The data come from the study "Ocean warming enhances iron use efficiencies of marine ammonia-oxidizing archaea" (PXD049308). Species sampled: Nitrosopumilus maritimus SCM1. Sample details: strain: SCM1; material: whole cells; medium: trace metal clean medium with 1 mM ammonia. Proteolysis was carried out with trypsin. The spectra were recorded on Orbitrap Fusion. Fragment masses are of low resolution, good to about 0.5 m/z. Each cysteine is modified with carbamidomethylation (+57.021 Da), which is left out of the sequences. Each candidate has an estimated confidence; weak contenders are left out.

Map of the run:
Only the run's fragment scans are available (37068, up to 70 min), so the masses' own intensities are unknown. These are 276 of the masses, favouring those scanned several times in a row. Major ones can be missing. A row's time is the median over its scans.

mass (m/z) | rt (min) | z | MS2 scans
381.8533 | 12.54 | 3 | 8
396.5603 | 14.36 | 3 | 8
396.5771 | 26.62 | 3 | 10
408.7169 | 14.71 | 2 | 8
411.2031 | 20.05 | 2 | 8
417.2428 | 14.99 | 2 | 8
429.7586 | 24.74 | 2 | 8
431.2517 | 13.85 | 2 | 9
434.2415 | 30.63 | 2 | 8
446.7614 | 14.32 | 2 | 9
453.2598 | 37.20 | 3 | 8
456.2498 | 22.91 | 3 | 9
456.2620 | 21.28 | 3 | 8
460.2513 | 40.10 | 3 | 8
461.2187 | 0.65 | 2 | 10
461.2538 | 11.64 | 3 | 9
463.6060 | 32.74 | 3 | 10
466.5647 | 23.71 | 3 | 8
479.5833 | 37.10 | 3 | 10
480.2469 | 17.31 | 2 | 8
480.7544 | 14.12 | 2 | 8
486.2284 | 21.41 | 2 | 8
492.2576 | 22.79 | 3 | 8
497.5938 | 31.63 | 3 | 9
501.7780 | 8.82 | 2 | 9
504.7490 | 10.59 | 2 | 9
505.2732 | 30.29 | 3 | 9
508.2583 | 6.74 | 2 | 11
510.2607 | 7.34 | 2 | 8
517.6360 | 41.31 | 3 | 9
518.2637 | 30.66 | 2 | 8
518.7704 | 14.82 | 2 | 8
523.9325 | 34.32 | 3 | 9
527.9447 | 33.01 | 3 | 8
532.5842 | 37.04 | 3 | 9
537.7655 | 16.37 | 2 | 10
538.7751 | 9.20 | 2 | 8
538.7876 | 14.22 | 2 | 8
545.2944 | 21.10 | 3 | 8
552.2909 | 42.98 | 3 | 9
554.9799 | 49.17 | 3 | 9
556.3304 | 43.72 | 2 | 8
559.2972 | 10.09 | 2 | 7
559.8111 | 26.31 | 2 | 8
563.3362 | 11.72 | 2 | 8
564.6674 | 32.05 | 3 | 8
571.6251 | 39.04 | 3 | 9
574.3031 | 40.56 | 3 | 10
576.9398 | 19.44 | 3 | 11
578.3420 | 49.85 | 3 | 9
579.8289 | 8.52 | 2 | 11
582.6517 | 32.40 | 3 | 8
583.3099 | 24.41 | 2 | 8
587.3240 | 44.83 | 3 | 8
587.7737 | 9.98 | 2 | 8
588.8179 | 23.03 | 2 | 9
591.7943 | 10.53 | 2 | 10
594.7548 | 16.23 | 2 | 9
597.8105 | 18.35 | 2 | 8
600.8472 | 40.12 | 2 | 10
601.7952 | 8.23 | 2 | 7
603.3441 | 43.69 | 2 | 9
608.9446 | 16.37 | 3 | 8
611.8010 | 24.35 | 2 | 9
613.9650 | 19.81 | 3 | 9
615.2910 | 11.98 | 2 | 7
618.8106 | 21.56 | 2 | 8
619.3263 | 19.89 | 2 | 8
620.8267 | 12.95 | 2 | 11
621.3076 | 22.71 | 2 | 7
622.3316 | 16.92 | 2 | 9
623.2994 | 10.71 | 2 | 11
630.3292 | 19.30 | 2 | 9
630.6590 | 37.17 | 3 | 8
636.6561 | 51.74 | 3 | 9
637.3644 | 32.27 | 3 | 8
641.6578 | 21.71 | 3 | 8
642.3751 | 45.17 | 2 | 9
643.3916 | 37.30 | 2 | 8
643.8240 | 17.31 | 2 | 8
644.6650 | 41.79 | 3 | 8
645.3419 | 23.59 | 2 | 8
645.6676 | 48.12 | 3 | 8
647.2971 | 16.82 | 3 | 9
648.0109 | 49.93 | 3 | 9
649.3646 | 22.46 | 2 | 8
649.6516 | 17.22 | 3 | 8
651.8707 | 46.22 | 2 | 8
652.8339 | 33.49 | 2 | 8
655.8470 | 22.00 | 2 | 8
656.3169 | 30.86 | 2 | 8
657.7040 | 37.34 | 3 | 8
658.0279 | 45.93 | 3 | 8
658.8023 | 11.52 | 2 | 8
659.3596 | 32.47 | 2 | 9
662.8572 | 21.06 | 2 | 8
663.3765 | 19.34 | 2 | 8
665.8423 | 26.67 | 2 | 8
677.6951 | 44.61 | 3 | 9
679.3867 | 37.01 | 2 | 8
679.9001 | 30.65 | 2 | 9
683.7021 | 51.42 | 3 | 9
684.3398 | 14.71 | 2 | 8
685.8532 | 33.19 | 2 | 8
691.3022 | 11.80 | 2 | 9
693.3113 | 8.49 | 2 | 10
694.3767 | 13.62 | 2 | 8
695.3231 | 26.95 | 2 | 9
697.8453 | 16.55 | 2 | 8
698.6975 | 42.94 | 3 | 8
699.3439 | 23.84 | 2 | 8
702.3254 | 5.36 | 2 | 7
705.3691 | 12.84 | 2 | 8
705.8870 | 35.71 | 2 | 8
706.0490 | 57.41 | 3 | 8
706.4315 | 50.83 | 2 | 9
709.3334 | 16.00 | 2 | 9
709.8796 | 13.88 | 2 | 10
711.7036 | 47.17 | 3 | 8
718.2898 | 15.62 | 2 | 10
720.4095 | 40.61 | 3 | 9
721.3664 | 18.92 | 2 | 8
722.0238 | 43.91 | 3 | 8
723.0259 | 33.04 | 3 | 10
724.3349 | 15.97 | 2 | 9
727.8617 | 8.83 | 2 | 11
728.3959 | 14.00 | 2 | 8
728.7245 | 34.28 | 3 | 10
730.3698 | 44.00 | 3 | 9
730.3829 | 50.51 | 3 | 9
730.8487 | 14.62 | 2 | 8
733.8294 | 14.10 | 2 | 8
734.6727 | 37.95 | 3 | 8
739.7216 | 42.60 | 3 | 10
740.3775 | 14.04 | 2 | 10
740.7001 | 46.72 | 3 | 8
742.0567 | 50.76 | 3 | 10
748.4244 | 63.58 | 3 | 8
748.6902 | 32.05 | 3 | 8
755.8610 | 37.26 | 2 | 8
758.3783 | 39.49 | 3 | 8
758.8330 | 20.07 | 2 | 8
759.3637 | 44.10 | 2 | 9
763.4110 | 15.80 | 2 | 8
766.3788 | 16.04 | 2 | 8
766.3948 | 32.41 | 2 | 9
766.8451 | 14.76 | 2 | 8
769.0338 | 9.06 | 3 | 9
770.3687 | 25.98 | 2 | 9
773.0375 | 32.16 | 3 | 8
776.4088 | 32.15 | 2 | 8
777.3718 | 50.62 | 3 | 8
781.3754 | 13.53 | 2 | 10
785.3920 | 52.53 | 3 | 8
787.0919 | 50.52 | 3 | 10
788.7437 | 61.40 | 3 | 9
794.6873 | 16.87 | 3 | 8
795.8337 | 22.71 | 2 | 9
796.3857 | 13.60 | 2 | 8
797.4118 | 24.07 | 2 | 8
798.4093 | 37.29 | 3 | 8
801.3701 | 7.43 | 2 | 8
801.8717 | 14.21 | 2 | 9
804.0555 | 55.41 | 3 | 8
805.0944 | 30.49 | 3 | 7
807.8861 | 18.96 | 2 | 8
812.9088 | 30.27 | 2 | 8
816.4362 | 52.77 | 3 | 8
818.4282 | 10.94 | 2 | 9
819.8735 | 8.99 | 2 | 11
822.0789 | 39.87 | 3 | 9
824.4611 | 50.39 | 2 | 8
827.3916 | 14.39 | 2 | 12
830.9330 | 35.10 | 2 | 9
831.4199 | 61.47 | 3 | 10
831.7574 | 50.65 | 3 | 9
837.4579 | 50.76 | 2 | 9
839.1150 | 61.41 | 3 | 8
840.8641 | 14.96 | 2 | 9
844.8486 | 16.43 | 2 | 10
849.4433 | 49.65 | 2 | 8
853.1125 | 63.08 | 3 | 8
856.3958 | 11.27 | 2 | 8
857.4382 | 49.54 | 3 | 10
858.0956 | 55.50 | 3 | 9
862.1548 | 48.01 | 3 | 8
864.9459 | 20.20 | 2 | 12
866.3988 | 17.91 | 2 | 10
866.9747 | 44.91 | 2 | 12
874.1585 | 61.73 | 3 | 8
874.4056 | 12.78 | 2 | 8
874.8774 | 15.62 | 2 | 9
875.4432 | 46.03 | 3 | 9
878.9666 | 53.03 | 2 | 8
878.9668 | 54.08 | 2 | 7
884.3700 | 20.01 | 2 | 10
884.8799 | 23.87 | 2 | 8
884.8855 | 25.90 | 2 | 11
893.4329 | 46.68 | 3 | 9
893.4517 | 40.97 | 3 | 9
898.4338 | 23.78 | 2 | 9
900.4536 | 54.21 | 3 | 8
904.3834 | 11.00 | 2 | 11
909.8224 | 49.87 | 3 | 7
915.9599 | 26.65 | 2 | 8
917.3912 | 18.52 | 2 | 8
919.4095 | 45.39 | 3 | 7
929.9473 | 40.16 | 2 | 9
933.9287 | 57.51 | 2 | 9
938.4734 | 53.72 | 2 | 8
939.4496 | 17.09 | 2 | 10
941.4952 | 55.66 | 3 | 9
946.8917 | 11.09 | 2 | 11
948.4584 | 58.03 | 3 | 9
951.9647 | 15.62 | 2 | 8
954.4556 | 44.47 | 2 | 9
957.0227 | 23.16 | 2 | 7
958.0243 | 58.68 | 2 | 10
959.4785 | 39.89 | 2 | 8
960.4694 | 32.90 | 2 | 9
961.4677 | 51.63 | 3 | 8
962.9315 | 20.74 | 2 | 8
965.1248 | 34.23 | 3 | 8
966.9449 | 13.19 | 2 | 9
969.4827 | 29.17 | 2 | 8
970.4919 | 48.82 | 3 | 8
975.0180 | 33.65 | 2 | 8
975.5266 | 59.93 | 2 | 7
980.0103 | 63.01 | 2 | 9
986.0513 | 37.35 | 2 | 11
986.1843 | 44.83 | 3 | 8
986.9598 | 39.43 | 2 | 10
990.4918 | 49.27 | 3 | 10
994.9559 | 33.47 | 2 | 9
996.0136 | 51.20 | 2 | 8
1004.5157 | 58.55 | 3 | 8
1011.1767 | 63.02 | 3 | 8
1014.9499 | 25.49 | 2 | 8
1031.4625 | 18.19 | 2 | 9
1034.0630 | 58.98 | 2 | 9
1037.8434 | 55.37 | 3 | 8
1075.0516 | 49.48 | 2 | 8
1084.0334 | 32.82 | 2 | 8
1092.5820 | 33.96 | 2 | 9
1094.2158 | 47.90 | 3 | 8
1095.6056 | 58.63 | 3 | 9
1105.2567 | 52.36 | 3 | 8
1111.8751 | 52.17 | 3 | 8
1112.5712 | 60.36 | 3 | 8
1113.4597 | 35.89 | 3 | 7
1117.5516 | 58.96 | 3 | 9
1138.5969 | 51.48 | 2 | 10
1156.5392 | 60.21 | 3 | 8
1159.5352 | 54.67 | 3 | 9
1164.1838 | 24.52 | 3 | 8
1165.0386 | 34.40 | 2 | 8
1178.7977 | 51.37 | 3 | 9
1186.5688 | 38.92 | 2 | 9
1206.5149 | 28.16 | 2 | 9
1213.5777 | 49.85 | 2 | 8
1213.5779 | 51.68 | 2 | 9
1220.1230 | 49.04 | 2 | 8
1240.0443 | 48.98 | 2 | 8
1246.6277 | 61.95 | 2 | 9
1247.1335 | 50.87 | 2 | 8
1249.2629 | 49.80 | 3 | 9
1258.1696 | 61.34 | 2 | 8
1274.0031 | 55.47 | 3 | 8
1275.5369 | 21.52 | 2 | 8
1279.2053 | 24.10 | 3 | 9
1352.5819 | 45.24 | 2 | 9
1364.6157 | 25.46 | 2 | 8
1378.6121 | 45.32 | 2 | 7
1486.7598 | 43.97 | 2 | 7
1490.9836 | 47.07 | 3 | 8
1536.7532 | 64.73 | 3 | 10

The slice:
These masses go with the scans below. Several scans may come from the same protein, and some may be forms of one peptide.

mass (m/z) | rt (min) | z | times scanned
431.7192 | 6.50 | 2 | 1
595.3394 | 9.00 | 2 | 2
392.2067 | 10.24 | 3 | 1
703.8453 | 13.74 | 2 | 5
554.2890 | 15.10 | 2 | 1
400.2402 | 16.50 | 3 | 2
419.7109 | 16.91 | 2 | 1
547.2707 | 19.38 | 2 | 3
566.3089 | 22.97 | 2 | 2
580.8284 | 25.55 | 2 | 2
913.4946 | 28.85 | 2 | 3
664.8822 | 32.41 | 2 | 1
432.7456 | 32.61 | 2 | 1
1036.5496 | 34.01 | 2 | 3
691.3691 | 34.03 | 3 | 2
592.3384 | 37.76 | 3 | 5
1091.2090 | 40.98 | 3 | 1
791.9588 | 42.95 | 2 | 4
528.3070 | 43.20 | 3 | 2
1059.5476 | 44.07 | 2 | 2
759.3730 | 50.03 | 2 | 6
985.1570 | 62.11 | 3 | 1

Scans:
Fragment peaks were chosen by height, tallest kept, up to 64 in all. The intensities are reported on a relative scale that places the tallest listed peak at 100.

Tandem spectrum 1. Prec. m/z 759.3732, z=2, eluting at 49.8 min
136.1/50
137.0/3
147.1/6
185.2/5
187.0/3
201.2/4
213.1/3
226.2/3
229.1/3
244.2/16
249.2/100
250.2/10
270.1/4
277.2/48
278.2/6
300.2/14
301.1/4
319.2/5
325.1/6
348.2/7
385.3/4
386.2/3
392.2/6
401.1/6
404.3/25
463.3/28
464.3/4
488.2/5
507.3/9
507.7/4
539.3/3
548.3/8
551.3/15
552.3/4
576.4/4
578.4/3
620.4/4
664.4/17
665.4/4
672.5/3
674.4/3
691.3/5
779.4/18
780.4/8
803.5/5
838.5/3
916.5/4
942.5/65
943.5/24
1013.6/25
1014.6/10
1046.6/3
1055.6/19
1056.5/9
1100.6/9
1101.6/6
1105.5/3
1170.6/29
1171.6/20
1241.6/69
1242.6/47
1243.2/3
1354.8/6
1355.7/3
Marked peaks: 147.1: y1 +K | 244.2: y2 +P | 404.3: y3 +C | 551.3: y4 +F | 664.4: y5 +L | 779.4: y6 +D | 942.5: y7 +Y | 1055.6: y8 +I | 1170.6: y9 +D | 1241.6: y10 +A | 1354.8: y11 +L | 277.2: b2 +YL | 348.2: b3 +A | 463.3: b4 +D | 576.4: b5 +I | 226.2: y2-H2O | 249.2: a2 | 548.3: a5 | 464.3: b4 M+1 | 552.3: y4 M+1 | 665.4: y5 M+1 | 780.4: y6 M+1 | 943.5: y7 M+1 | 1056.5: y8 M+1 | 1171.6: y9 M+1 | 1242.6: y10 M+1 | 1355.7: y11 M+1
Peptide matches:
* YLADIYDLFCPK	99%
Source protein: Pyridoxal-5'-phosphate-dependent protein beta subunit (Nmar_1517, A9A4V9)

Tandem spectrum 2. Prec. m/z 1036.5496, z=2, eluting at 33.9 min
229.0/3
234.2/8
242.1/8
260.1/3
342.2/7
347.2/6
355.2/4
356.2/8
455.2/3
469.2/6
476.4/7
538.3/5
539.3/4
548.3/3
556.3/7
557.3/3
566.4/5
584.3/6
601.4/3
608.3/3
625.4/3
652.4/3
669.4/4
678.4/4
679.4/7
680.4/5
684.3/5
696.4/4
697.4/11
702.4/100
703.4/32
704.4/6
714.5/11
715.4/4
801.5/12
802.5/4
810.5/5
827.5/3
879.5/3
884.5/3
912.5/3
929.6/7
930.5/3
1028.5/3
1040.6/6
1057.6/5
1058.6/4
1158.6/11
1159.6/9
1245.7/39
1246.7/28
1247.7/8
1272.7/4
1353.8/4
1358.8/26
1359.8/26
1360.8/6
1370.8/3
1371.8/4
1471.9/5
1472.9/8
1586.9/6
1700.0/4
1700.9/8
Marked peaks: 234.2: y2 +SK | 347.2: y3 +L | 476.4: y4 +E | 702.4: y6 +PE | 801.5: y7 +V | 929.6: y8 +Q | 1057.6: y9 +Q | 1158.6: y10 +T | 1245.7: y11 +S | 1358.8: y12 +L | 1471.9: y13 +L | 1700.0: y15 +NN | 260.1: b3 +AST | 601.4: b6 +INN | 714.5: b7 +L | 827.5: b8 +L | 1370.8: b13 | 684.3: y6-H2O | 912.5: y8-NH3 | 1040.6: y9-NH3 | 242.1: b3-H2O | 355.2: b4-H2O | 469.2: b5-H2O | 584.3: b6-NH3 | 696.4: b7-H2O | 697.4: b7-NH3 | 810.5: b8-NH3 | 1353.8: b13-NH3 | 703.4: y6 M+1 | 715.4: b7 M+1 | 802.5: y7 M+1 | 930.5: y8 M+1 | 1058.6: y9 M+1 | 1159.6: y10 M+1 | 1246.7: y11 M+1 | 1359.8: y12 M+1
Peptide matches:
* ASTINNLLSTQQVPEELSK	99%
Source protein: Pyridoxal-5'-phosphate-dependent protein beta subunit (Nmar_1517, A9A4V9)

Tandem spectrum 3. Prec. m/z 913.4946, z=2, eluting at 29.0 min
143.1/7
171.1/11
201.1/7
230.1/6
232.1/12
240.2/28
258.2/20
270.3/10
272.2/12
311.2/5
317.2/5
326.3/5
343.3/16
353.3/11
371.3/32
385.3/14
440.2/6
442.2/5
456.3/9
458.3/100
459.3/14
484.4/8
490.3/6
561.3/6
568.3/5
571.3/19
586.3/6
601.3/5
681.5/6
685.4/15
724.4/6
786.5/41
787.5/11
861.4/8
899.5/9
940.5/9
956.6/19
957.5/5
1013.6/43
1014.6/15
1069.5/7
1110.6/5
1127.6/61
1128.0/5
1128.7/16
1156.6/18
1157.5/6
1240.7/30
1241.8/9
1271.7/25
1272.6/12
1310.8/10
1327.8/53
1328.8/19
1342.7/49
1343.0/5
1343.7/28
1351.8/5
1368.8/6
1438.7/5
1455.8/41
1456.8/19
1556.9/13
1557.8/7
Marked peaks: 232.1: y2 +GR | 458.3: y4 +PE | 571.3: y5 +L | 685.4: y6 +N | 786.5: y7 +T | 899.5: y8 +I | 956.6: y9 +G | 1013.6: y10 +G | 1127.6: y11 +N | 1240.7: y12 +L | 1327.8: y13 +S | 1455.8: y14 +Q | 1556.9: y15 +T | 171.1: b2 +GI | 270.3: b3 +V | 371.3: b4 +T | 586.3: b6 +QS | 1368.8: b14 | 440.2: y4-H2O | 1110.6: y11-NH3 | 1310.8: y13-NH3 | 1438.7: y14-NH3 | 353.3: b4-H2O | 568.3: b6-H2O | 681.5: b7-H2O | 1351.8: b14-NH3 | 143.1: a2 | 343.3: a4 or y3-H2O | 459.3: y4 M+1 | 787.5: y7 M+1 | 957.5: y9 M+1 | 1014.6: y10 M+1 | 1241.8: y12 M+1 | 1328.8: y13 M+1 | 1456.8: y14 M+1 | 1557.8: y15 M+1
Peptide matches:
* GIVTQSLNGGITNLPEGR	99%
Source protein: Pyridoxal-5'-phosphate-dependent protein beta subunit (Nmar_1517, A9A4V9)

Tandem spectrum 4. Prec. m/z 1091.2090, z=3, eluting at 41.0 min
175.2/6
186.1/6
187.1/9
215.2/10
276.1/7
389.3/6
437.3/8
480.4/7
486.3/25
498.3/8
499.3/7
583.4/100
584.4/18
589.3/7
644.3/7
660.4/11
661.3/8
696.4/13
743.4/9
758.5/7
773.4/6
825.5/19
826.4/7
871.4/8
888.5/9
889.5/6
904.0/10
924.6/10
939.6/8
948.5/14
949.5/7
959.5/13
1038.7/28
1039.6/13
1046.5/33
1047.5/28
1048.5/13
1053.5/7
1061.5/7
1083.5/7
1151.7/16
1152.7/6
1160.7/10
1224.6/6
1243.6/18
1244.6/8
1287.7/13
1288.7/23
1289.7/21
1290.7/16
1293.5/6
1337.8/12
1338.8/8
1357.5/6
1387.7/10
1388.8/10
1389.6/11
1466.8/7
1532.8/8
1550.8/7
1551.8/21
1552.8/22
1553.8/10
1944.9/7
Marked peaks: 389.3: y3 +ELK | 486.3: y4 +P | 583.4: y5 +P | 696.4: y6 +L | 825.5: y7 +E | 924.6: y8 +V | 1038.7: y9 +N | 1151.7: y10 +I | 1337.8: y11 +W | 1466.8: y12 +E | 644.3: b6 | 743.4: b7 +V | 871.4: b8 +K | 1224.6: b21^2 | 1288.7: b22^2 +E | 1550.8: y13-NH3 | 584.4: y5 M+1 | 826.4: y7 M+1 | 1039.6: y9 M+1 | 1338.8: y11 M+1
Peptide matches:
* TENSPDVKPYTQETNTEWINVELPPELK	99%
Source protein: DEAD/DEAH box helicase domain protein (Nmar_0944, A9A2C9)

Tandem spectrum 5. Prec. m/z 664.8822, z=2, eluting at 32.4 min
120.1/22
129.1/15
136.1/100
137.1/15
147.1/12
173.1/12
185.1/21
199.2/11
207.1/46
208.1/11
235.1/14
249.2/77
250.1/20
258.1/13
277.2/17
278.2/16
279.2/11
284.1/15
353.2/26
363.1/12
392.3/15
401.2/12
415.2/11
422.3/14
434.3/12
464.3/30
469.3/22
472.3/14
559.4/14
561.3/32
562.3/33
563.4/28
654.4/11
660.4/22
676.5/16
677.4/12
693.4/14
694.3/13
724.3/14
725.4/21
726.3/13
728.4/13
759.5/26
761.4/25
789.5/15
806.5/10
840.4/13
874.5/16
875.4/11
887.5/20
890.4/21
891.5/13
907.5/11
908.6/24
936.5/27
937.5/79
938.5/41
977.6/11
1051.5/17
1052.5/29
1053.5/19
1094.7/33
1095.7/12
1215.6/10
Marked peaks: 401.2: y3 +LLR | 472.3: y4 +A | 559.4: y5 +S | 759.5: y7 +SL | 887.5: y8 +Q | 1215.6: y11 +AEQ | 185.1: b2 +LA | 654.4: y6-H2O | 840.4: b8-NH3
Peptide matches:
* LAEQQSLSALLR	90%
Source protein: DEAD/DEAH box helicase domain protein (Nmar_0944, A9A2C9)

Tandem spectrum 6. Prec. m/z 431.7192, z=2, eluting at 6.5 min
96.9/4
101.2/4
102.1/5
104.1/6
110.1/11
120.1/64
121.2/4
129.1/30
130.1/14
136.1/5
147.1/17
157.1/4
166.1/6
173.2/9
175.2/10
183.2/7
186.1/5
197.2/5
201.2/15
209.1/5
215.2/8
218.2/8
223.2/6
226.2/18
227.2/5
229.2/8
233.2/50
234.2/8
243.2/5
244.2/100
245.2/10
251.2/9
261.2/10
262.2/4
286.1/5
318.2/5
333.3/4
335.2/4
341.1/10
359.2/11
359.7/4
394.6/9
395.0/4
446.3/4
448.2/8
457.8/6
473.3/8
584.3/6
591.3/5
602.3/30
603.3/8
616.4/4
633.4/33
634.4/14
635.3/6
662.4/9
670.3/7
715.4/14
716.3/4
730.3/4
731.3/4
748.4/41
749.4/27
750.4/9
Marked peaks: 147.1: y1 +K | 244.2: y2 +P | 359.2: y3 +D | 473.3: y4 +N | 602.3: y5 +E | 715.4: y6 +I | 261.2: b2 +FI | 716.3: b6 | 129.1: y1-H2O | 226.2: y2-H2O | 341.1: y3-H2O | 584.3: y5-H2O | 243.2: b2-H2O | 233.2: a2 | 603.3: y5 M+1
Peptide matches:
* FIENDPK	99%
Source protein: Sugar 3,4-ketoisomerase QdtA cupin domain-containing protein (Nmar_0145, A9A1S4)

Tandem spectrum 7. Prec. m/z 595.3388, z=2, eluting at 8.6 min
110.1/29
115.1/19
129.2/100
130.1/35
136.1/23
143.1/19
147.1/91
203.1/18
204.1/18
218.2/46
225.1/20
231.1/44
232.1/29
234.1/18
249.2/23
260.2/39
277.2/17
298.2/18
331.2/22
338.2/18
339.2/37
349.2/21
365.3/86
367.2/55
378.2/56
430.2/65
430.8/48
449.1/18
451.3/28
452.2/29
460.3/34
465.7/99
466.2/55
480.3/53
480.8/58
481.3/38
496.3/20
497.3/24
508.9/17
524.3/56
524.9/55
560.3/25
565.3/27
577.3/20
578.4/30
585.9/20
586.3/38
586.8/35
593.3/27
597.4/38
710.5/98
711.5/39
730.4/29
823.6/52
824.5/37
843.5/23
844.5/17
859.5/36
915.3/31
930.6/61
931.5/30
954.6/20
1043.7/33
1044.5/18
Marked peaks: 147.1: y1 +K | 260.2: y2 +I | 331.2: y3 +A | 460.3: y4 +E | 597.4: y5 +H | 710.5: y6 +I | 823.6: y7 +I | 480.8: y8^2 +H | 524.3: y9^2 +S | 143.1: b2 +AA | 367.2: b4 +SH | 480.3: b5 +I | 593.3: b6 +I | 730.4: b7 +H | 859.5: b8 +E | 930.6: b9 +A | 1043.7: b10 +I | 129.2: y1-H2O | 349.2: b4-H2O | 115.1: a2 | 339.2: a4 | 565.3: a6 | 586.3: parent-H2O^2 | 110.1: imm H | 711.5: y6 M+1 | 931.5: b9 M+1 | 1044.5: b10 M+1
Peptide matches:
* AASHIIHEAIK	99%
Source protein: Pyridoxal-5'-phosphate-dependent protein beta subunit (Nmar_1517, A9A4V9)

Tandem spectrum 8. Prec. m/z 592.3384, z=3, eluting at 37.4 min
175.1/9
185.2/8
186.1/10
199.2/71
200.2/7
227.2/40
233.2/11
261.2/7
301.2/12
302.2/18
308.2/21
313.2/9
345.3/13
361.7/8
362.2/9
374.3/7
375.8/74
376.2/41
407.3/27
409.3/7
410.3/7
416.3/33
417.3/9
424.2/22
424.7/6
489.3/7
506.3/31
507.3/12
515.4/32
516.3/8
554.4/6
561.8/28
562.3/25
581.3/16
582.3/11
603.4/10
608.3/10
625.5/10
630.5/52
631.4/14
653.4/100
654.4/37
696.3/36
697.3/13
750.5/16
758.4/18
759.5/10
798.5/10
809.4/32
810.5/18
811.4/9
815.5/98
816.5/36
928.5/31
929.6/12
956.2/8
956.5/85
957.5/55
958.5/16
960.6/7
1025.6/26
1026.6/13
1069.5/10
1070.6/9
Marked peaks: 175.1: y1 +R | 345.3: y3 +GI | 416.3: y4 +A | 515.4: y5 +V | 630.5: y6 +D | 758.4: y7 +Q | 815.5: y8 +G | 928.5: y9 +L | 1025.6: y10 +P | 561.8: y11^2 +P | 308.2: b3 +AVH | 407.3: b4 +V | 506.3: b5 +V | 653.4: b6 +F | 750.5: b7 +P | 375.8: b7^2 | 424.2: b8^2 +P | 960.6: b9 +L | 489.3: b5-NH3 | 625.5: a6 | 417.3: y4 M+1 | 507.3: b5 M+1 | 516.3: y5 M+1 | 631.4: y6 M+1 | 654.4: b6 M+1 | 759.5: y7 M+1 | 816.5: y8 M+1 | 929.6: y9 M+1 | 1026.6: y10 M+1
Peptide matches:
* AVHVVFPPLGQDVAGIR	99%
Source protein: Pyridoxal-5'-phosphate-dependent protein beta subunit (Nmar_1517, A9A4V9)

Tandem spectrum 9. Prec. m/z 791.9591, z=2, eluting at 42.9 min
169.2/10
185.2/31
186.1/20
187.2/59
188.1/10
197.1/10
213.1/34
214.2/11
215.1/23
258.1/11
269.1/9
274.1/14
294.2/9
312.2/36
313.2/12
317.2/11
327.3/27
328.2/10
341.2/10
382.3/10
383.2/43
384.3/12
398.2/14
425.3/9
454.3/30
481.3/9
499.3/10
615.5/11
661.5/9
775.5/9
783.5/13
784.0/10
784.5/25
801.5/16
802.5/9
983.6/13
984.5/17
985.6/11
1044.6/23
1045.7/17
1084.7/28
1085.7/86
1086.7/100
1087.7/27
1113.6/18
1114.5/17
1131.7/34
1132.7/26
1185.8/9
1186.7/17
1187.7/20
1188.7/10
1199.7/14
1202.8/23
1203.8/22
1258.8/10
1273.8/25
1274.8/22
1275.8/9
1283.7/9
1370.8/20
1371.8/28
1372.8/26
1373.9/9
Marked peaks: 775.5: y7 | 1084.7: y10 +PLV | 1185.8: y11 +T | 1370.8: y13 +NA | 213.1: b2 +IV | 327.3: b3 +N | 398.2: b4 +A | 499.3: b5 +T | 481.3: b5-H2O | 185.2: a2
Peptide matches:
* IVNATPLVDLTADLK	90%
Source protein: Pyridoxal-5'-phosphate-dependent protein beta subunit (Nmar_1517, A9A4V9)

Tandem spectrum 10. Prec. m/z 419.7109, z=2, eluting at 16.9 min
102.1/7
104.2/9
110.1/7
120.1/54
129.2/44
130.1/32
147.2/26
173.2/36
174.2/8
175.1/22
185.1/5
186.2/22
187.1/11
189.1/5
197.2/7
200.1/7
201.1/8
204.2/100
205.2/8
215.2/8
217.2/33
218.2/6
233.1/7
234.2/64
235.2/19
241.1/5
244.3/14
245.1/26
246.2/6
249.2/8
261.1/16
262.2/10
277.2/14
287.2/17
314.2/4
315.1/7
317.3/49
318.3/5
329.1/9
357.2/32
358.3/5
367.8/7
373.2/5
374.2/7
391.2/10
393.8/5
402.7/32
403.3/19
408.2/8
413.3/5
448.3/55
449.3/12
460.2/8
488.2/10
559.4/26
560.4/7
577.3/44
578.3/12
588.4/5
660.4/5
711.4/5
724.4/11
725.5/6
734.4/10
Marked peaks: 147.2: y1 +K | 204.2: y2 +G | 317.3: y3 +I | 448.3: y4 +M | 577.3: y5 +E | 724.4: y6 +F | 262.2: b2 +NF | 391.2: b3 +E | 129.2: y1-H2O | 186.2: y2-H2O | 559.4: y5-H2O | 245.1: b2-NH3 | 373.2: b3-H2O | 374.2: b3-NH3 | 234.2: a2 | 104.2: imm M | 120.1: imm F | 449.3: y4 M+1 | 578.3: y5 M+1 | 725.5: y6 M+1
Peptide matches:
* NFEMIGK	99%
Source protein: Pyridoxal-5'-phosphate-dependent protein beta subunit (Nmar_1517, A9A4V9)

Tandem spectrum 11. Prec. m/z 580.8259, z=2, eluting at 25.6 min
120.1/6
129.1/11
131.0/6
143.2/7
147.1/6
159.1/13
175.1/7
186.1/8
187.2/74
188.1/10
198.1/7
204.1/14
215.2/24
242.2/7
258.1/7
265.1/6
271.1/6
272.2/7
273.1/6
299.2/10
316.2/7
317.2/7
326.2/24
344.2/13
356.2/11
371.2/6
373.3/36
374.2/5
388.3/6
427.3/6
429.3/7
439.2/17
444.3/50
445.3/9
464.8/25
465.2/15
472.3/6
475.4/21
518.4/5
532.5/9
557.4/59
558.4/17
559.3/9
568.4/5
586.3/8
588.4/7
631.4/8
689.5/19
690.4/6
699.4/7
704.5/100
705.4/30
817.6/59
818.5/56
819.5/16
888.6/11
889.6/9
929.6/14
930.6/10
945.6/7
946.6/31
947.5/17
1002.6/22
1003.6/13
Marked peaks: 175.1: y1 +R | 373.3: y3 +PT | 444.3: y4 +A | 557.4: y5 +L | 704.5: y6 +F | 817.6: y7 +L | 888.6: y8 +A | 945.6: y9 +G | 1002.6: y10 +G | 159.1: b2 +GT | 273.1: b4 +GG | 344.2: b5 +A | 258.1: y2-H2O | 356.2: y3-NH3 | 427.3: y4-NH3 | 198.1: b3-H2O | 326.2: b5-H2O | 439.2: b6-H2O | 586.3: b7-H2O | 699.4: b8-H2O | 131.0: a2 | 316.2: a5 | 429.3: a6 | 689.5: a8 | 120.1: imm F | 374.2: y3 M+1 | 445.3: y4 M+1 | 558.4: y5 M+1 | 705.4: y6 M+1 | 1003.6: y10 M+1
Peptide matches:
* GTGGALFLAPTR	99%
Source protein: DEAD/DEAH box helicase domain protein (Nmar_0944, A9A2C9)

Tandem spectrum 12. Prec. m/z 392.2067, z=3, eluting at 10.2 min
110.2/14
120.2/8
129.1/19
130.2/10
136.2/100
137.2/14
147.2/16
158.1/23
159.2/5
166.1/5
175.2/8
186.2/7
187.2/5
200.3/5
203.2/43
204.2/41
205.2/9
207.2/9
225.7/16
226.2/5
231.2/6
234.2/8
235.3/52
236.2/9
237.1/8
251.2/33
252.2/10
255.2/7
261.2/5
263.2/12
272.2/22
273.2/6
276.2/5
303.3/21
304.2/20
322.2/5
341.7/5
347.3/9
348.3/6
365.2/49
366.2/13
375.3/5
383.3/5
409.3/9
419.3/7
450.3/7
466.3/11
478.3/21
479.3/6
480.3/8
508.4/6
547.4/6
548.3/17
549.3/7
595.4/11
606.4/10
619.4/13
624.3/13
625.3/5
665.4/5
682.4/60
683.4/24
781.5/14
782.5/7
Marked peaks: 175.2: y1 +R | 272.2: y2 +P | 409.3: y3 +H | 508.4: y4 +V | 595.4: y5 +S | 682.4: y6 +S | 341.7: y6^2 | 781.5: y7 +V | 231.2: b2 +MV | 158.1: y1-NH3 | 203.2: a2 | 110.2: imm H | 136.2: imm Y | 683.4: y6 M+1 | 782.5: y7 M+1
Peptide matches:
* MVYVSSVHPR	99%
Source protein: Sugar 3,4-ketoisomerase QdtA cupin domain-containing protein (Nmar_0145, A9A1S4)

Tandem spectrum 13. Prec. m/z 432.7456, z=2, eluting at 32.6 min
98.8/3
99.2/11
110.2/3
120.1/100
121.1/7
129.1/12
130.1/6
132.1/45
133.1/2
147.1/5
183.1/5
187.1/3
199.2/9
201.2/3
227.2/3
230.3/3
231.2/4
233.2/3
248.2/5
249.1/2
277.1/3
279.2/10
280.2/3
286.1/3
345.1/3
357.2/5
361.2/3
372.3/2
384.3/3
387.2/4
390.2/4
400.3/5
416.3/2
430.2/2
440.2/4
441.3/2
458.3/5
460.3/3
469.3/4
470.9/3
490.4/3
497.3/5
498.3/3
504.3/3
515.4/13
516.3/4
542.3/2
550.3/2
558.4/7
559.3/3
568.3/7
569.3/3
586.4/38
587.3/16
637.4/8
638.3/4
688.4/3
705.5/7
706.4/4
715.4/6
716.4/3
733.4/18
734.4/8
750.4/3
Marked peaks: 132.1: y1 +I | 279.2: y2 +F | 230.3: b2 +KT | 400.3: b4 +GL | 515.4: b5 +D | 586.4: b6 +A | 733.4: b7 +F | 497.3: b5-H2O | 568.3: b6-H2O | 715.4: b7-H2O | 705.5: a7 | 120.1: imm F | 516.3: b5 M+1 | 587.3: b6 M+1 | 734.4: b7 M+1
Peptide matches:
* KTGLDAFI	99%
Source protein: DEAD/DEAH box helicase domain protein (Nmar_0944, A9A2C9)

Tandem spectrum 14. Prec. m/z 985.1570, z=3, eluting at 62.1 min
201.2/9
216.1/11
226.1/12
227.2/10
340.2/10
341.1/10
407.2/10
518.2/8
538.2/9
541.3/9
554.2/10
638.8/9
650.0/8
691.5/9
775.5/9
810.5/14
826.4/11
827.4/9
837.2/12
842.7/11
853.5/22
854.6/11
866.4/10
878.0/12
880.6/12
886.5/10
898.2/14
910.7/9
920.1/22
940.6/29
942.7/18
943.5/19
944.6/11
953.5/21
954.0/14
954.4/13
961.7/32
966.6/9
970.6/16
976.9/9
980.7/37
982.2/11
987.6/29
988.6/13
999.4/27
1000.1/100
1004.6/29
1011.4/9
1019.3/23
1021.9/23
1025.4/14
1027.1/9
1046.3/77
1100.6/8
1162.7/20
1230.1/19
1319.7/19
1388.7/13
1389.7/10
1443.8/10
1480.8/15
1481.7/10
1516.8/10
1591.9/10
Marked peaks: 886.5: y8 | 987.6: y9 +T | 1100.6: y10 +L | 1443.8: y13 +DNN | 216.1: b2 +SQ | 1025.4: b9 | 201.2: y2-NH3 | 970.6: y9-NH3 | 541.3: b5-H2O | 988.6: y9 M+1
Peptide matches:
* SQLTEM[+15.9949]GFDPQIFDNNLTEIEALLAK	90%
Source protein: Pyridoxal-5'-phosphate-dependent protein beta subunit (Nmar_1517, A9A4V9)

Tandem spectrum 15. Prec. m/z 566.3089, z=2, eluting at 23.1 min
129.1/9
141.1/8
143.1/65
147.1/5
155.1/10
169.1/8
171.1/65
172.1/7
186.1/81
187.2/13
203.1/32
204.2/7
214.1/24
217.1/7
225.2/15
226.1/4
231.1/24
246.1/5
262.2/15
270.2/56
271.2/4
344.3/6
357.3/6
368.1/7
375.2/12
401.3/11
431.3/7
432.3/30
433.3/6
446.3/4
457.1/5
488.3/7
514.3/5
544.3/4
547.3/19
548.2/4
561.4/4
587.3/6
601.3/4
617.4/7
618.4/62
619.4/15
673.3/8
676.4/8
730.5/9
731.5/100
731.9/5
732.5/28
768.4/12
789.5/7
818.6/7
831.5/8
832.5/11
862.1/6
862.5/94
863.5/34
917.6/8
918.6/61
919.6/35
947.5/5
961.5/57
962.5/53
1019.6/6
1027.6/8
Marked peaks: 147.1: y1 +K | 262.2: y2 +D | 375.2: y3 +I | 432.3: y4 +G | 547.3: y5 +D | 618.4: y6 +A | 731.5: y7 +I | 862.5: y8 +M | 961.5: y9 +V | 171.1: b2 +AV | 270.2: b3 +V | 401.3: b4 +M | 514.3: b5 +I | 129.1: y1-H2O | 601.3: y6-NH3 | 143.1: a2 | 433.3: y4 M+1 | 548.2: y5 M+1 | 619.4: y6 M+1 | 863.5: y8 M+1
Peptide matches:
* AVVMIADGIDK	99%
Source protein: Pyridoxal-5'-phosphate-dependent protein beta subunit (Nmar_1517, A9A4V9)

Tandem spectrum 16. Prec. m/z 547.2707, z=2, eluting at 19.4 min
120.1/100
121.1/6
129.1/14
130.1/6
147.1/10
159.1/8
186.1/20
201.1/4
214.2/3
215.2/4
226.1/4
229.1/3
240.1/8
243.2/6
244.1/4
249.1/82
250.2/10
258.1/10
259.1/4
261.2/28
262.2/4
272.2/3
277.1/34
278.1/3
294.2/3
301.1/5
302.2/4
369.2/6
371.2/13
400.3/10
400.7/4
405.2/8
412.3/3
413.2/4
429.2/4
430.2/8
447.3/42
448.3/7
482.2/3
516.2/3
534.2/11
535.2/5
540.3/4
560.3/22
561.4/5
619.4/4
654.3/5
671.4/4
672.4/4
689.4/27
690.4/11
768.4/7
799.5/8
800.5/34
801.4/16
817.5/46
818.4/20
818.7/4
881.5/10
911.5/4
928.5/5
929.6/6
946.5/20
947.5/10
Marked peaks: 147.1: y1 +K | 261.2: y2 +N | 447.3: y3 +W | 560.3: y4 +I | 689.4: y5 +E | 817.5: y6 +Q | 946.5: y7 +E | 277.1: b2 +FE | 405.2: b3 +Q | 534.2: b4 +E | 947.5: b7 +IWN | 129.1: y1-H2O | 243.2: y2-H2O | 429.2: y3-H2O | 430.2: y3-NH3 | 671.4: y5-H2O | 799.5: y6-H2O | 800.5: y6-NH3 | 400.3: y6-H2O^2 | 928.5: y7-H2O | 516.2: b4-H2O | 249.1: a2 | 619.4: a5 | 159.1: imm W | 448.3: y3 M+1 | 535.2: b4 M+1 | 561.4: y4 M+1 | 690.4: y5 M+1 | 801.4: y6-NH3 M+1 | 818.4: y6 M+1
Peptide matches:
* FEQEIWNK	99%
Source protein: Pyridoxal-5'-phosphate-dependent protein beta subunit (Nmar_1517, A9A4V9)

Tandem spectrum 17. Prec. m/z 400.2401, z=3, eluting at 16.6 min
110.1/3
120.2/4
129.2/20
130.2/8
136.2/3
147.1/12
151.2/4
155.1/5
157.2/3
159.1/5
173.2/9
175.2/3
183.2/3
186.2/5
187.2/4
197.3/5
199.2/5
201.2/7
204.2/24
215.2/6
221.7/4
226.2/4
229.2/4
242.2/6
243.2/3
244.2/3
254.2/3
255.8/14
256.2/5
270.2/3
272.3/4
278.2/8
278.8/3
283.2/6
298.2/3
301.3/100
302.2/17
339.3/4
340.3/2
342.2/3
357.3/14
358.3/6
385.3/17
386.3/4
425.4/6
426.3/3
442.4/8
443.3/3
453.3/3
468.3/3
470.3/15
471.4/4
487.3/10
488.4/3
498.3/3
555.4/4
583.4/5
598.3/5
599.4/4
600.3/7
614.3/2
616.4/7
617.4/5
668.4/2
Marked peaks: 147.1: y1 +K | 204.2: y2 +G | 301.3: y3 +P | 487.3: y5 +SV | 616.4: y6 +E | 242.2: b2 +LK | 357.3: b3 +D | 470.3: b4 +I | 583.4: b5 +I | 129.2: y1-H2O | 339.3: b3-H2O | 471.4: b4 M+1 | 488.4: y5 M+1
Peptide matches:
* LKDIIESVPGK	99%
Source protein: DEAD/DEAH box helicase domain protein (Nmar_0944, A9A2C9)

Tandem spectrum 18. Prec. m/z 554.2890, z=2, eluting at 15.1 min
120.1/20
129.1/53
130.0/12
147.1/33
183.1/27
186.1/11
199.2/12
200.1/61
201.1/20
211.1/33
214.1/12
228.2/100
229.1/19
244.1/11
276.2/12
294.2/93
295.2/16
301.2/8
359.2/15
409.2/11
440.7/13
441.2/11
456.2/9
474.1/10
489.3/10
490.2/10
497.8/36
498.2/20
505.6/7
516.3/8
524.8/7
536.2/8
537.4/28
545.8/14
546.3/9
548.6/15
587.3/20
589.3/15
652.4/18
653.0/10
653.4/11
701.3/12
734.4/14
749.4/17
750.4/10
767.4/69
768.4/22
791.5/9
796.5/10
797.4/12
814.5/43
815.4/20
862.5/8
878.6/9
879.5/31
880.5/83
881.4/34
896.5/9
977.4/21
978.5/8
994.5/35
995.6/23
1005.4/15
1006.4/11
Marked peaks: 147.1: y1 +K | 294.2: y2 +F | 409.2: y3 +D | 537.4: y4 +K | 652.4: y5 +D | 767.4: y6 +D | 880.5: y7 +L | 994.5: y8 +N | 497.8: y8^2 | 228.2: b2 +LN | 456.2: b4 +LD | 814.5: b7 +DKD | 129.1: y1-H2O | 276.2: y2-H2O | 749.4: y6-H2O | 862.5: y7-H2O | 211.1: b2-NH3 | 796.5: b7-H2O | 797.4: b7-NH3 | 200.1: a2 | 120.1: imm F | 768.4: y6 M+1 | 815.4: b7 M+1 | 881.4: y7 M+1 | 995.6: y8 M+1
Peptide matches:
* LNLDDKDFK	99%
Source protein: Pyridoxal-5'-phosphate-dependent protein beta subunit (Nmar_1517, A9A4V9)

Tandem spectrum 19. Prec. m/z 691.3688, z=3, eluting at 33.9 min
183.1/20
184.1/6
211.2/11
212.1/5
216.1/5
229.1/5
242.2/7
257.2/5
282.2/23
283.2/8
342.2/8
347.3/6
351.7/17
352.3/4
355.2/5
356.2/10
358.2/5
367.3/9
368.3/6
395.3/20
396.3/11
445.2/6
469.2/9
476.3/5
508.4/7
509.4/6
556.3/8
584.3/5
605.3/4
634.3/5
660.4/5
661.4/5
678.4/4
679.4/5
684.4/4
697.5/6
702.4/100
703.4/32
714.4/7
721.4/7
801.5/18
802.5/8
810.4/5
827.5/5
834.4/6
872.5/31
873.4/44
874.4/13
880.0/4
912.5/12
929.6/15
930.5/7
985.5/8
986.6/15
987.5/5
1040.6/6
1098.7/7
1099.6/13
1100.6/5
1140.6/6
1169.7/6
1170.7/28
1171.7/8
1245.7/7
The same neutral mass as scan 2, at another charge and at about the same time. The peaks in common include scan 2's b7, b8, y3, y4, y6, y7, y8 and y11.
Marked peaks: 347.3: y3 +LSK | 476.3: y4 +E | 605.3: y5 +E | 702.4: y6 +P | 351.7: y6^2 | 801.5: y7 +V | 929.6: y8 +Q | 1245.7: y11 +STQ | 714.4: b7 | 827.5: b8 +L | 508.4: b10^2 +ST | 216.1: y2-H2O | 684.4: y6-H2O | 912.5: y8-NH3 | 242.2: b3-H2O | 355.2: b4-H2O | 469.2: b5-H2O | 584.3: b6-NH3 | 697.5: b7-NH3 | 703.4: y6 M+1 | 802.5: y7 M+1 | 930.5: y8 M+1
Peptide matches:
* ASTINNLLSTQQVPEELSK	90%
Source protein: Pyridoxal-5'-phosphate-dependent protein beta subunit (Nmar_1517, A9A4V9)

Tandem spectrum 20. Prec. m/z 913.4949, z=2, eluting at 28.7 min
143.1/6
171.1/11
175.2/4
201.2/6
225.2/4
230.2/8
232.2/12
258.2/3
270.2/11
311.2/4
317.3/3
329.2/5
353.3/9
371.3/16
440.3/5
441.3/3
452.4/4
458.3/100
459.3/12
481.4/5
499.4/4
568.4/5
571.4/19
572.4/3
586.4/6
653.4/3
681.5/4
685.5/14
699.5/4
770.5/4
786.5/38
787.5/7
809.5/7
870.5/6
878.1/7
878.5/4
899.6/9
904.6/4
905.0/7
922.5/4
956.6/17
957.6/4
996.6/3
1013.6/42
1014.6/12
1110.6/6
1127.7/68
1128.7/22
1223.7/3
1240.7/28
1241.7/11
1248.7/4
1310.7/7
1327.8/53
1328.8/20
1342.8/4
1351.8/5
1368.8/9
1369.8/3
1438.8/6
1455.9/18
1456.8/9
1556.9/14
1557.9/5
The same precursor as scan 3 and at about the same time. Shared peaks include scan 3's y8, y9, y10, y11, y12, y13, y14 and y15.
Marked peaks: 175.2: y1 +R | 232.2: y2 +G | 458.3: y4 +PE | 571.4: y5 +L | 685.5: y6 +N | 786.5: y7 +T | 899.6: y8 +I | 956.6: y9 +G | 1013.6: y10 +G | 1127.7: y11 +N | 1240.7: y12 +L | 1327.8: y13 +S | 1455.9: y14 +Q | 1556.9: y15 +T | 171.1: b2 +GI | 270.2: b3 +V | 371.3: b4 +T | 499.4: b5 +Q | 586.4: b6 +S | 699.5: b7 +L | 870.5: b9 +NG | 1368.8: b14 | 440.3: y4-H2O | 996.6: y10-NH3 | 1110.6: y11-NH3 | 1223.7: y12-NH3 | 1310.7: y13-NH3 | 1438.8: y14-NH3 | 353.3: b4-H2O | 481.4: b5-H2O | 568.4: b6-H2O | 681.5: b7-H2O | 1351.8: b14-NH3 | 143.1: a2 | 904.6: parent-H2O^2 | 459.3: y4 M+1 | 572.4: y5 M+1 | 787.5: y7 M+1 | 957.6: y9 M+1 | 1014.6: y10 M+1 | 1128.7: y11 M+1 | 1241.7: y12 M+1 | 1328.8: y13 M+1 | 1369.8: b14 M+1 | 1456.8: y14 M+1 | 1557.9: y15 M+1
Peptide matches:
* GIVTQSLNGGITNLPEGR	99%
Source protein: Pyridoxal-5'-phosphate-dependent protein beta subunit (Nmar_1517, A9A4V9)

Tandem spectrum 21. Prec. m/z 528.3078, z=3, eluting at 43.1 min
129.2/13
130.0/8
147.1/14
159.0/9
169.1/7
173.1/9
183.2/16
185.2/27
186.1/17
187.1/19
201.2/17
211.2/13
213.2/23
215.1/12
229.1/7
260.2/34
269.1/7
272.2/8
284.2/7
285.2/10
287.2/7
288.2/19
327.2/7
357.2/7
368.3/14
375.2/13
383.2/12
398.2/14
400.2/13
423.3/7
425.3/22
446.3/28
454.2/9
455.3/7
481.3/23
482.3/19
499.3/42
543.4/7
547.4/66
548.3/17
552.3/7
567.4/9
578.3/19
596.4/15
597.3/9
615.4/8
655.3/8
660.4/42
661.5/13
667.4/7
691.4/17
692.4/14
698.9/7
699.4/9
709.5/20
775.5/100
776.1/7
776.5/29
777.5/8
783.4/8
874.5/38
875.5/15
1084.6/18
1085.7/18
The same neutral mass as scan 9, in a different charge state and at about the same time. Shared peaks include that scan's b2, b3, b4, b5, y7 and y10.
Marked peaks: 147.1: y1 +K | 260.2: y2 +L | 375.2: y3 +D | 446.3: y4 +A | 547.4: y5 +T | 660.4: y6 +L | 775.5: y7 +D | 874.5: y8 +V | 1084.6: y10 +PL | 213.2: b2 +IV | 327.2: b3 +N | 398.2: b4 +A | 499.3: b5 +T | 596.4: b6 +P | 709.5: b7 +L | 129.2: y1-H2O | 357.2: y3-H2O | 481.3: b5-H2O | 578.3: b6-H2O | 691.4: b7-H2O | 185.2: a2 | 548.3: y5 M+1 | 661.5: y6 M+1 | 875.5: y8 M+1
Peptide matches:
* IVNATPLVDLTADLK	99%
Source protein: Pyridoxal-5'-phosphate-dependent protein beta subunit (Nmar_1517, A9A4V9)

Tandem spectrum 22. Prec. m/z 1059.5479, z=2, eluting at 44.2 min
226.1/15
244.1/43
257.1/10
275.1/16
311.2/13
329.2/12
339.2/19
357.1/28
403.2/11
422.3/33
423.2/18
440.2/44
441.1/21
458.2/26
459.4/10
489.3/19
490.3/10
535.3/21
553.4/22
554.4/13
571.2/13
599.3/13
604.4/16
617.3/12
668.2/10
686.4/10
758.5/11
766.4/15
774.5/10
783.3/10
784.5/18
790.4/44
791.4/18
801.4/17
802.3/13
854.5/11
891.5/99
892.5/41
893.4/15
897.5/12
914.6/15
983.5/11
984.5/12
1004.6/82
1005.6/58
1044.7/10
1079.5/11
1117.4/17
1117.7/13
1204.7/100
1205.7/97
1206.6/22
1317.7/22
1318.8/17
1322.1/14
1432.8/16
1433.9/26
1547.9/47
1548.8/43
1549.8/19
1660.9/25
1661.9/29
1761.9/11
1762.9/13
Marked peaks: 275.1: y2 +QK | 489.3: y4 +TI | 604.4: y5 +D | 790.4: y7 +GE | 891.5: y8 +T | 1004.6: y9 +I | 1117.7: y10 +L | 1204.7: y11 +S | 1317.7: y12 +I | 1432.8: y13 +D | 1547.9: y14 +D | 774.5: y14^2 | 1660.9: y15 +L | 1761.9: y16 +T | 244.1: b2 +EN | 357.1: b3 +L | 458.2: b4 +T | 571.2: b5 +L | 686.4: b6 +D | 801.4: b7 +D | 914.6: b8 +I | 257.1: y2-H2O | 226.1: b2-H2O | 339.2: b3-H2O | 440.2: b4-H2O | 553.4: b5-H2O | 668.2: b6-H2O | 783.3: b7-H2O | 784.5: b7-NH3 | 897.5: b8-NH3 | 983.5: b9-H2O | 984.5: b9-NH3 | 329.2: a3 | 459.4: b4 M+1 | 791.4: y7 M+1 | 892.5: y8 M+1 | 1005.6: y9 M+1 | 1318.8: y12 M+1 | 1548.8: y14 M+1 | 1661.9: y15 M+1 | 1762.9: y16 M+1
Peptide matches:
* ENLTLDDISLITGEDTIQK	99%
Source protein: DEAD/DEAH box helicase domain protein (Nmar_0944, A9A2C9)

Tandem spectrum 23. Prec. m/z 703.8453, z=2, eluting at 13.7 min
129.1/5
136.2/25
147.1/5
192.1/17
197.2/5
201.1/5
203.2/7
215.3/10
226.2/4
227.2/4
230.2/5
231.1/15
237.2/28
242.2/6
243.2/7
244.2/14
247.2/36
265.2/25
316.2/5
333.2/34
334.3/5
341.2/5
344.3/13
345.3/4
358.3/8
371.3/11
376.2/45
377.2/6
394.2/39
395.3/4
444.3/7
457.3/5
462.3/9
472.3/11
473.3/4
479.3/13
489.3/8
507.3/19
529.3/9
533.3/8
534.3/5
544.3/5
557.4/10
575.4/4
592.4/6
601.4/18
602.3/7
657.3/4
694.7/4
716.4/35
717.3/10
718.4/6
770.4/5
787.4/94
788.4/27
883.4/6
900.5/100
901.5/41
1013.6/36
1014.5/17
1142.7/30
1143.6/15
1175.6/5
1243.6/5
Marked peaks: 147.1: y1 +K | 244.2: y2 +P | 358.3: y3 +N | 472.3: y4 +N | 601.4: y5 +E | 716.4: y6 +D | 787.4: y7 +A | 900.5: y8 +L | 1013.6: y9 +I | 1142.7: y10 +E | 265.2: b2 +YT | 394.2: b3 +E | 507.3: b4 +I | 129.1: y1-H2O | 226.2: y2-H2O | 341.2: y3-NH3 | 770.4: y7-NH3 | 883.4: y8-NH3 | 247.2: b2-H2O | 376.2: b3-H2O | 489.3: b4-H2O | 237.2: a2 | 479.3: a4 | 592.4: a5 | 395.3: b3 M+1 | 473.3: y4 M+1 | 717.3: y6 M+1 | 901.5: y8 M+1 | 1014.5: y9 M+1 | 1143.6: y10 M+1
Peptide matches:
* YTEILADENNPK	99%
Source protein: Sugar 3,4-ketoisomerase QdtA cupin domain-containing protein (Nmar_0145, A9A1S4)

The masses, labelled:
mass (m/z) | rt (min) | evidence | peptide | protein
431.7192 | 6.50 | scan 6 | FIENDPK | Sugar 3,4-ketoisomerase QdtA cupin domain-containing protein (A9A1S4)
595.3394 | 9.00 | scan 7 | AASHIIHEAIK | Pyridoxal-5'-phosphate-dependent protein beta subunit (A9A4V9)
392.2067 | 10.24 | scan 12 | MVYVSSVHPR | Sugar 3,4-ketoisomerase QdtA cupin domain-containing protein (A9A1S4)
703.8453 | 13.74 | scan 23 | YTEILADENNPK | Sugar 3,4-ketoisomerase QdtA cupin domain-containing protein (A9A1S4)
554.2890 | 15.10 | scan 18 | LNLDDKDFK | Pyridoxal-5'-phosphate-dependent protein beta subunit (A9A4V9)
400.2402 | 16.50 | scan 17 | LKDIIESVPGK | DEAD/DEAH box helicase domain protein (A9A2C9)
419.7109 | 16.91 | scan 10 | NFEMIGK | Pyridoxal-5'-phosphate-dependent protein beta subunit (A9A4V9)
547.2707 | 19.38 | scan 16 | FEQEIWNK | Pyridoxal-5'-phosphate-dependent protein beta subunit (A9A4V9)
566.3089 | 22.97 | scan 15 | AVVMIADGIDK | Pyridoxal-5'-phosphate-dependent protein beta subunit (A9A4V9)
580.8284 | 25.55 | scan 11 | GTGGALFLAPTR | DEAD/DEAH box helicase domain protein (A9A2C9)
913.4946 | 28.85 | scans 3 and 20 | GIVTQSLNGGITNLPEGR | Pyridoxal-5'-phosphate-dependent protein beta subunit (A9A4V9)
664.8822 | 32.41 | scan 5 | LAEQQSLSALLR | DEAD/DEAH box helicase domain protein (A9A2C9)
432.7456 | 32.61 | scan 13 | KTGLDAFI | DEAD/DEAH box helicase domain protein (A9A2C9)
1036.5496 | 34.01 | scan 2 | ASTINNLLSTQQVPEELSK | Pyridoxal-5'-phosphate-dependent protein beta subunit (A9A4V9)
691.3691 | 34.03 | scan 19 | ASTINNLLSTQQVPEELSK | Pyridoxal-5'-phosphate-dependent protein beta subunit (A9A4V9)
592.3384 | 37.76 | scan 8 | AVHVVFPPLGQDVAGIR | Pyridoxal-5'-phosphate-dependent protein beta subunit (A9A4V9)
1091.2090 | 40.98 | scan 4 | TENSPDVKPYTQETNTEWINVELPPELK | DEAD/DEAH box helicase domain protein (A9A2C9)
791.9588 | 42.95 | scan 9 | IVNATPLVDLTADLK | Pyridoxal-5'-phosphate-dependent protein beta subunit (A9A4V9)
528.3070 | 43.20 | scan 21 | IVNATPLVDLTADLK | Pyridoxal-5'-phosphate-dependent protein beta subunit (A9A4V9)
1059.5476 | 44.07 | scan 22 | ENLTLDDISLITGEDTIQK | DEAD/DEAH box helicase domain protein (A9A2C9)
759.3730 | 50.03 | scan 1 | YLADIYDLFCPK | Pyridoxal-5'-phosphate-dependent protein beta subunit (A9A4V9)
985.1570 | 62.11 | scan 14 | SQLTEM[+15.9949]GFDPQIFDNNLTEIEALLAK | Pyridoxal-5'-phosphate-dependent protein beta subunit (A9A4V9)

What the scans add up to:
- Scans 1, 2, 3, 7, 8, 9, 10, 14, 15, 16, 18, 19, 20 and 21: 11 peptides of Pyridoxal-5'-phosphate-dependent protein beta subunit (Nmar_1517, A9A4V9). These scans cover residues 15-22, 31-45, 54-62, 80-90, 176-201, 210-221, 281-297, 360-370, 374-380, 436-454 and 484-501 of its 514 residues.
- Scans 4, 5, 11, 13, 17 and 22: 6 peptides of DEAD/DEAH box helicase domain protein (Nmar_0944, A9A2C9). These scans cover residues 58-69, 81-99, 191-218, 242-253, 338-348 and 495-502 of its 502 residues.
- Scans 6, 12 and 23: 3 peptides of Sugar 3,4-ketoisomerase QdtA cupin domain-containing protein (Nmar_0145, A9A1S4). These scans cover residues 37-53 and 85-96 of its 151 residues.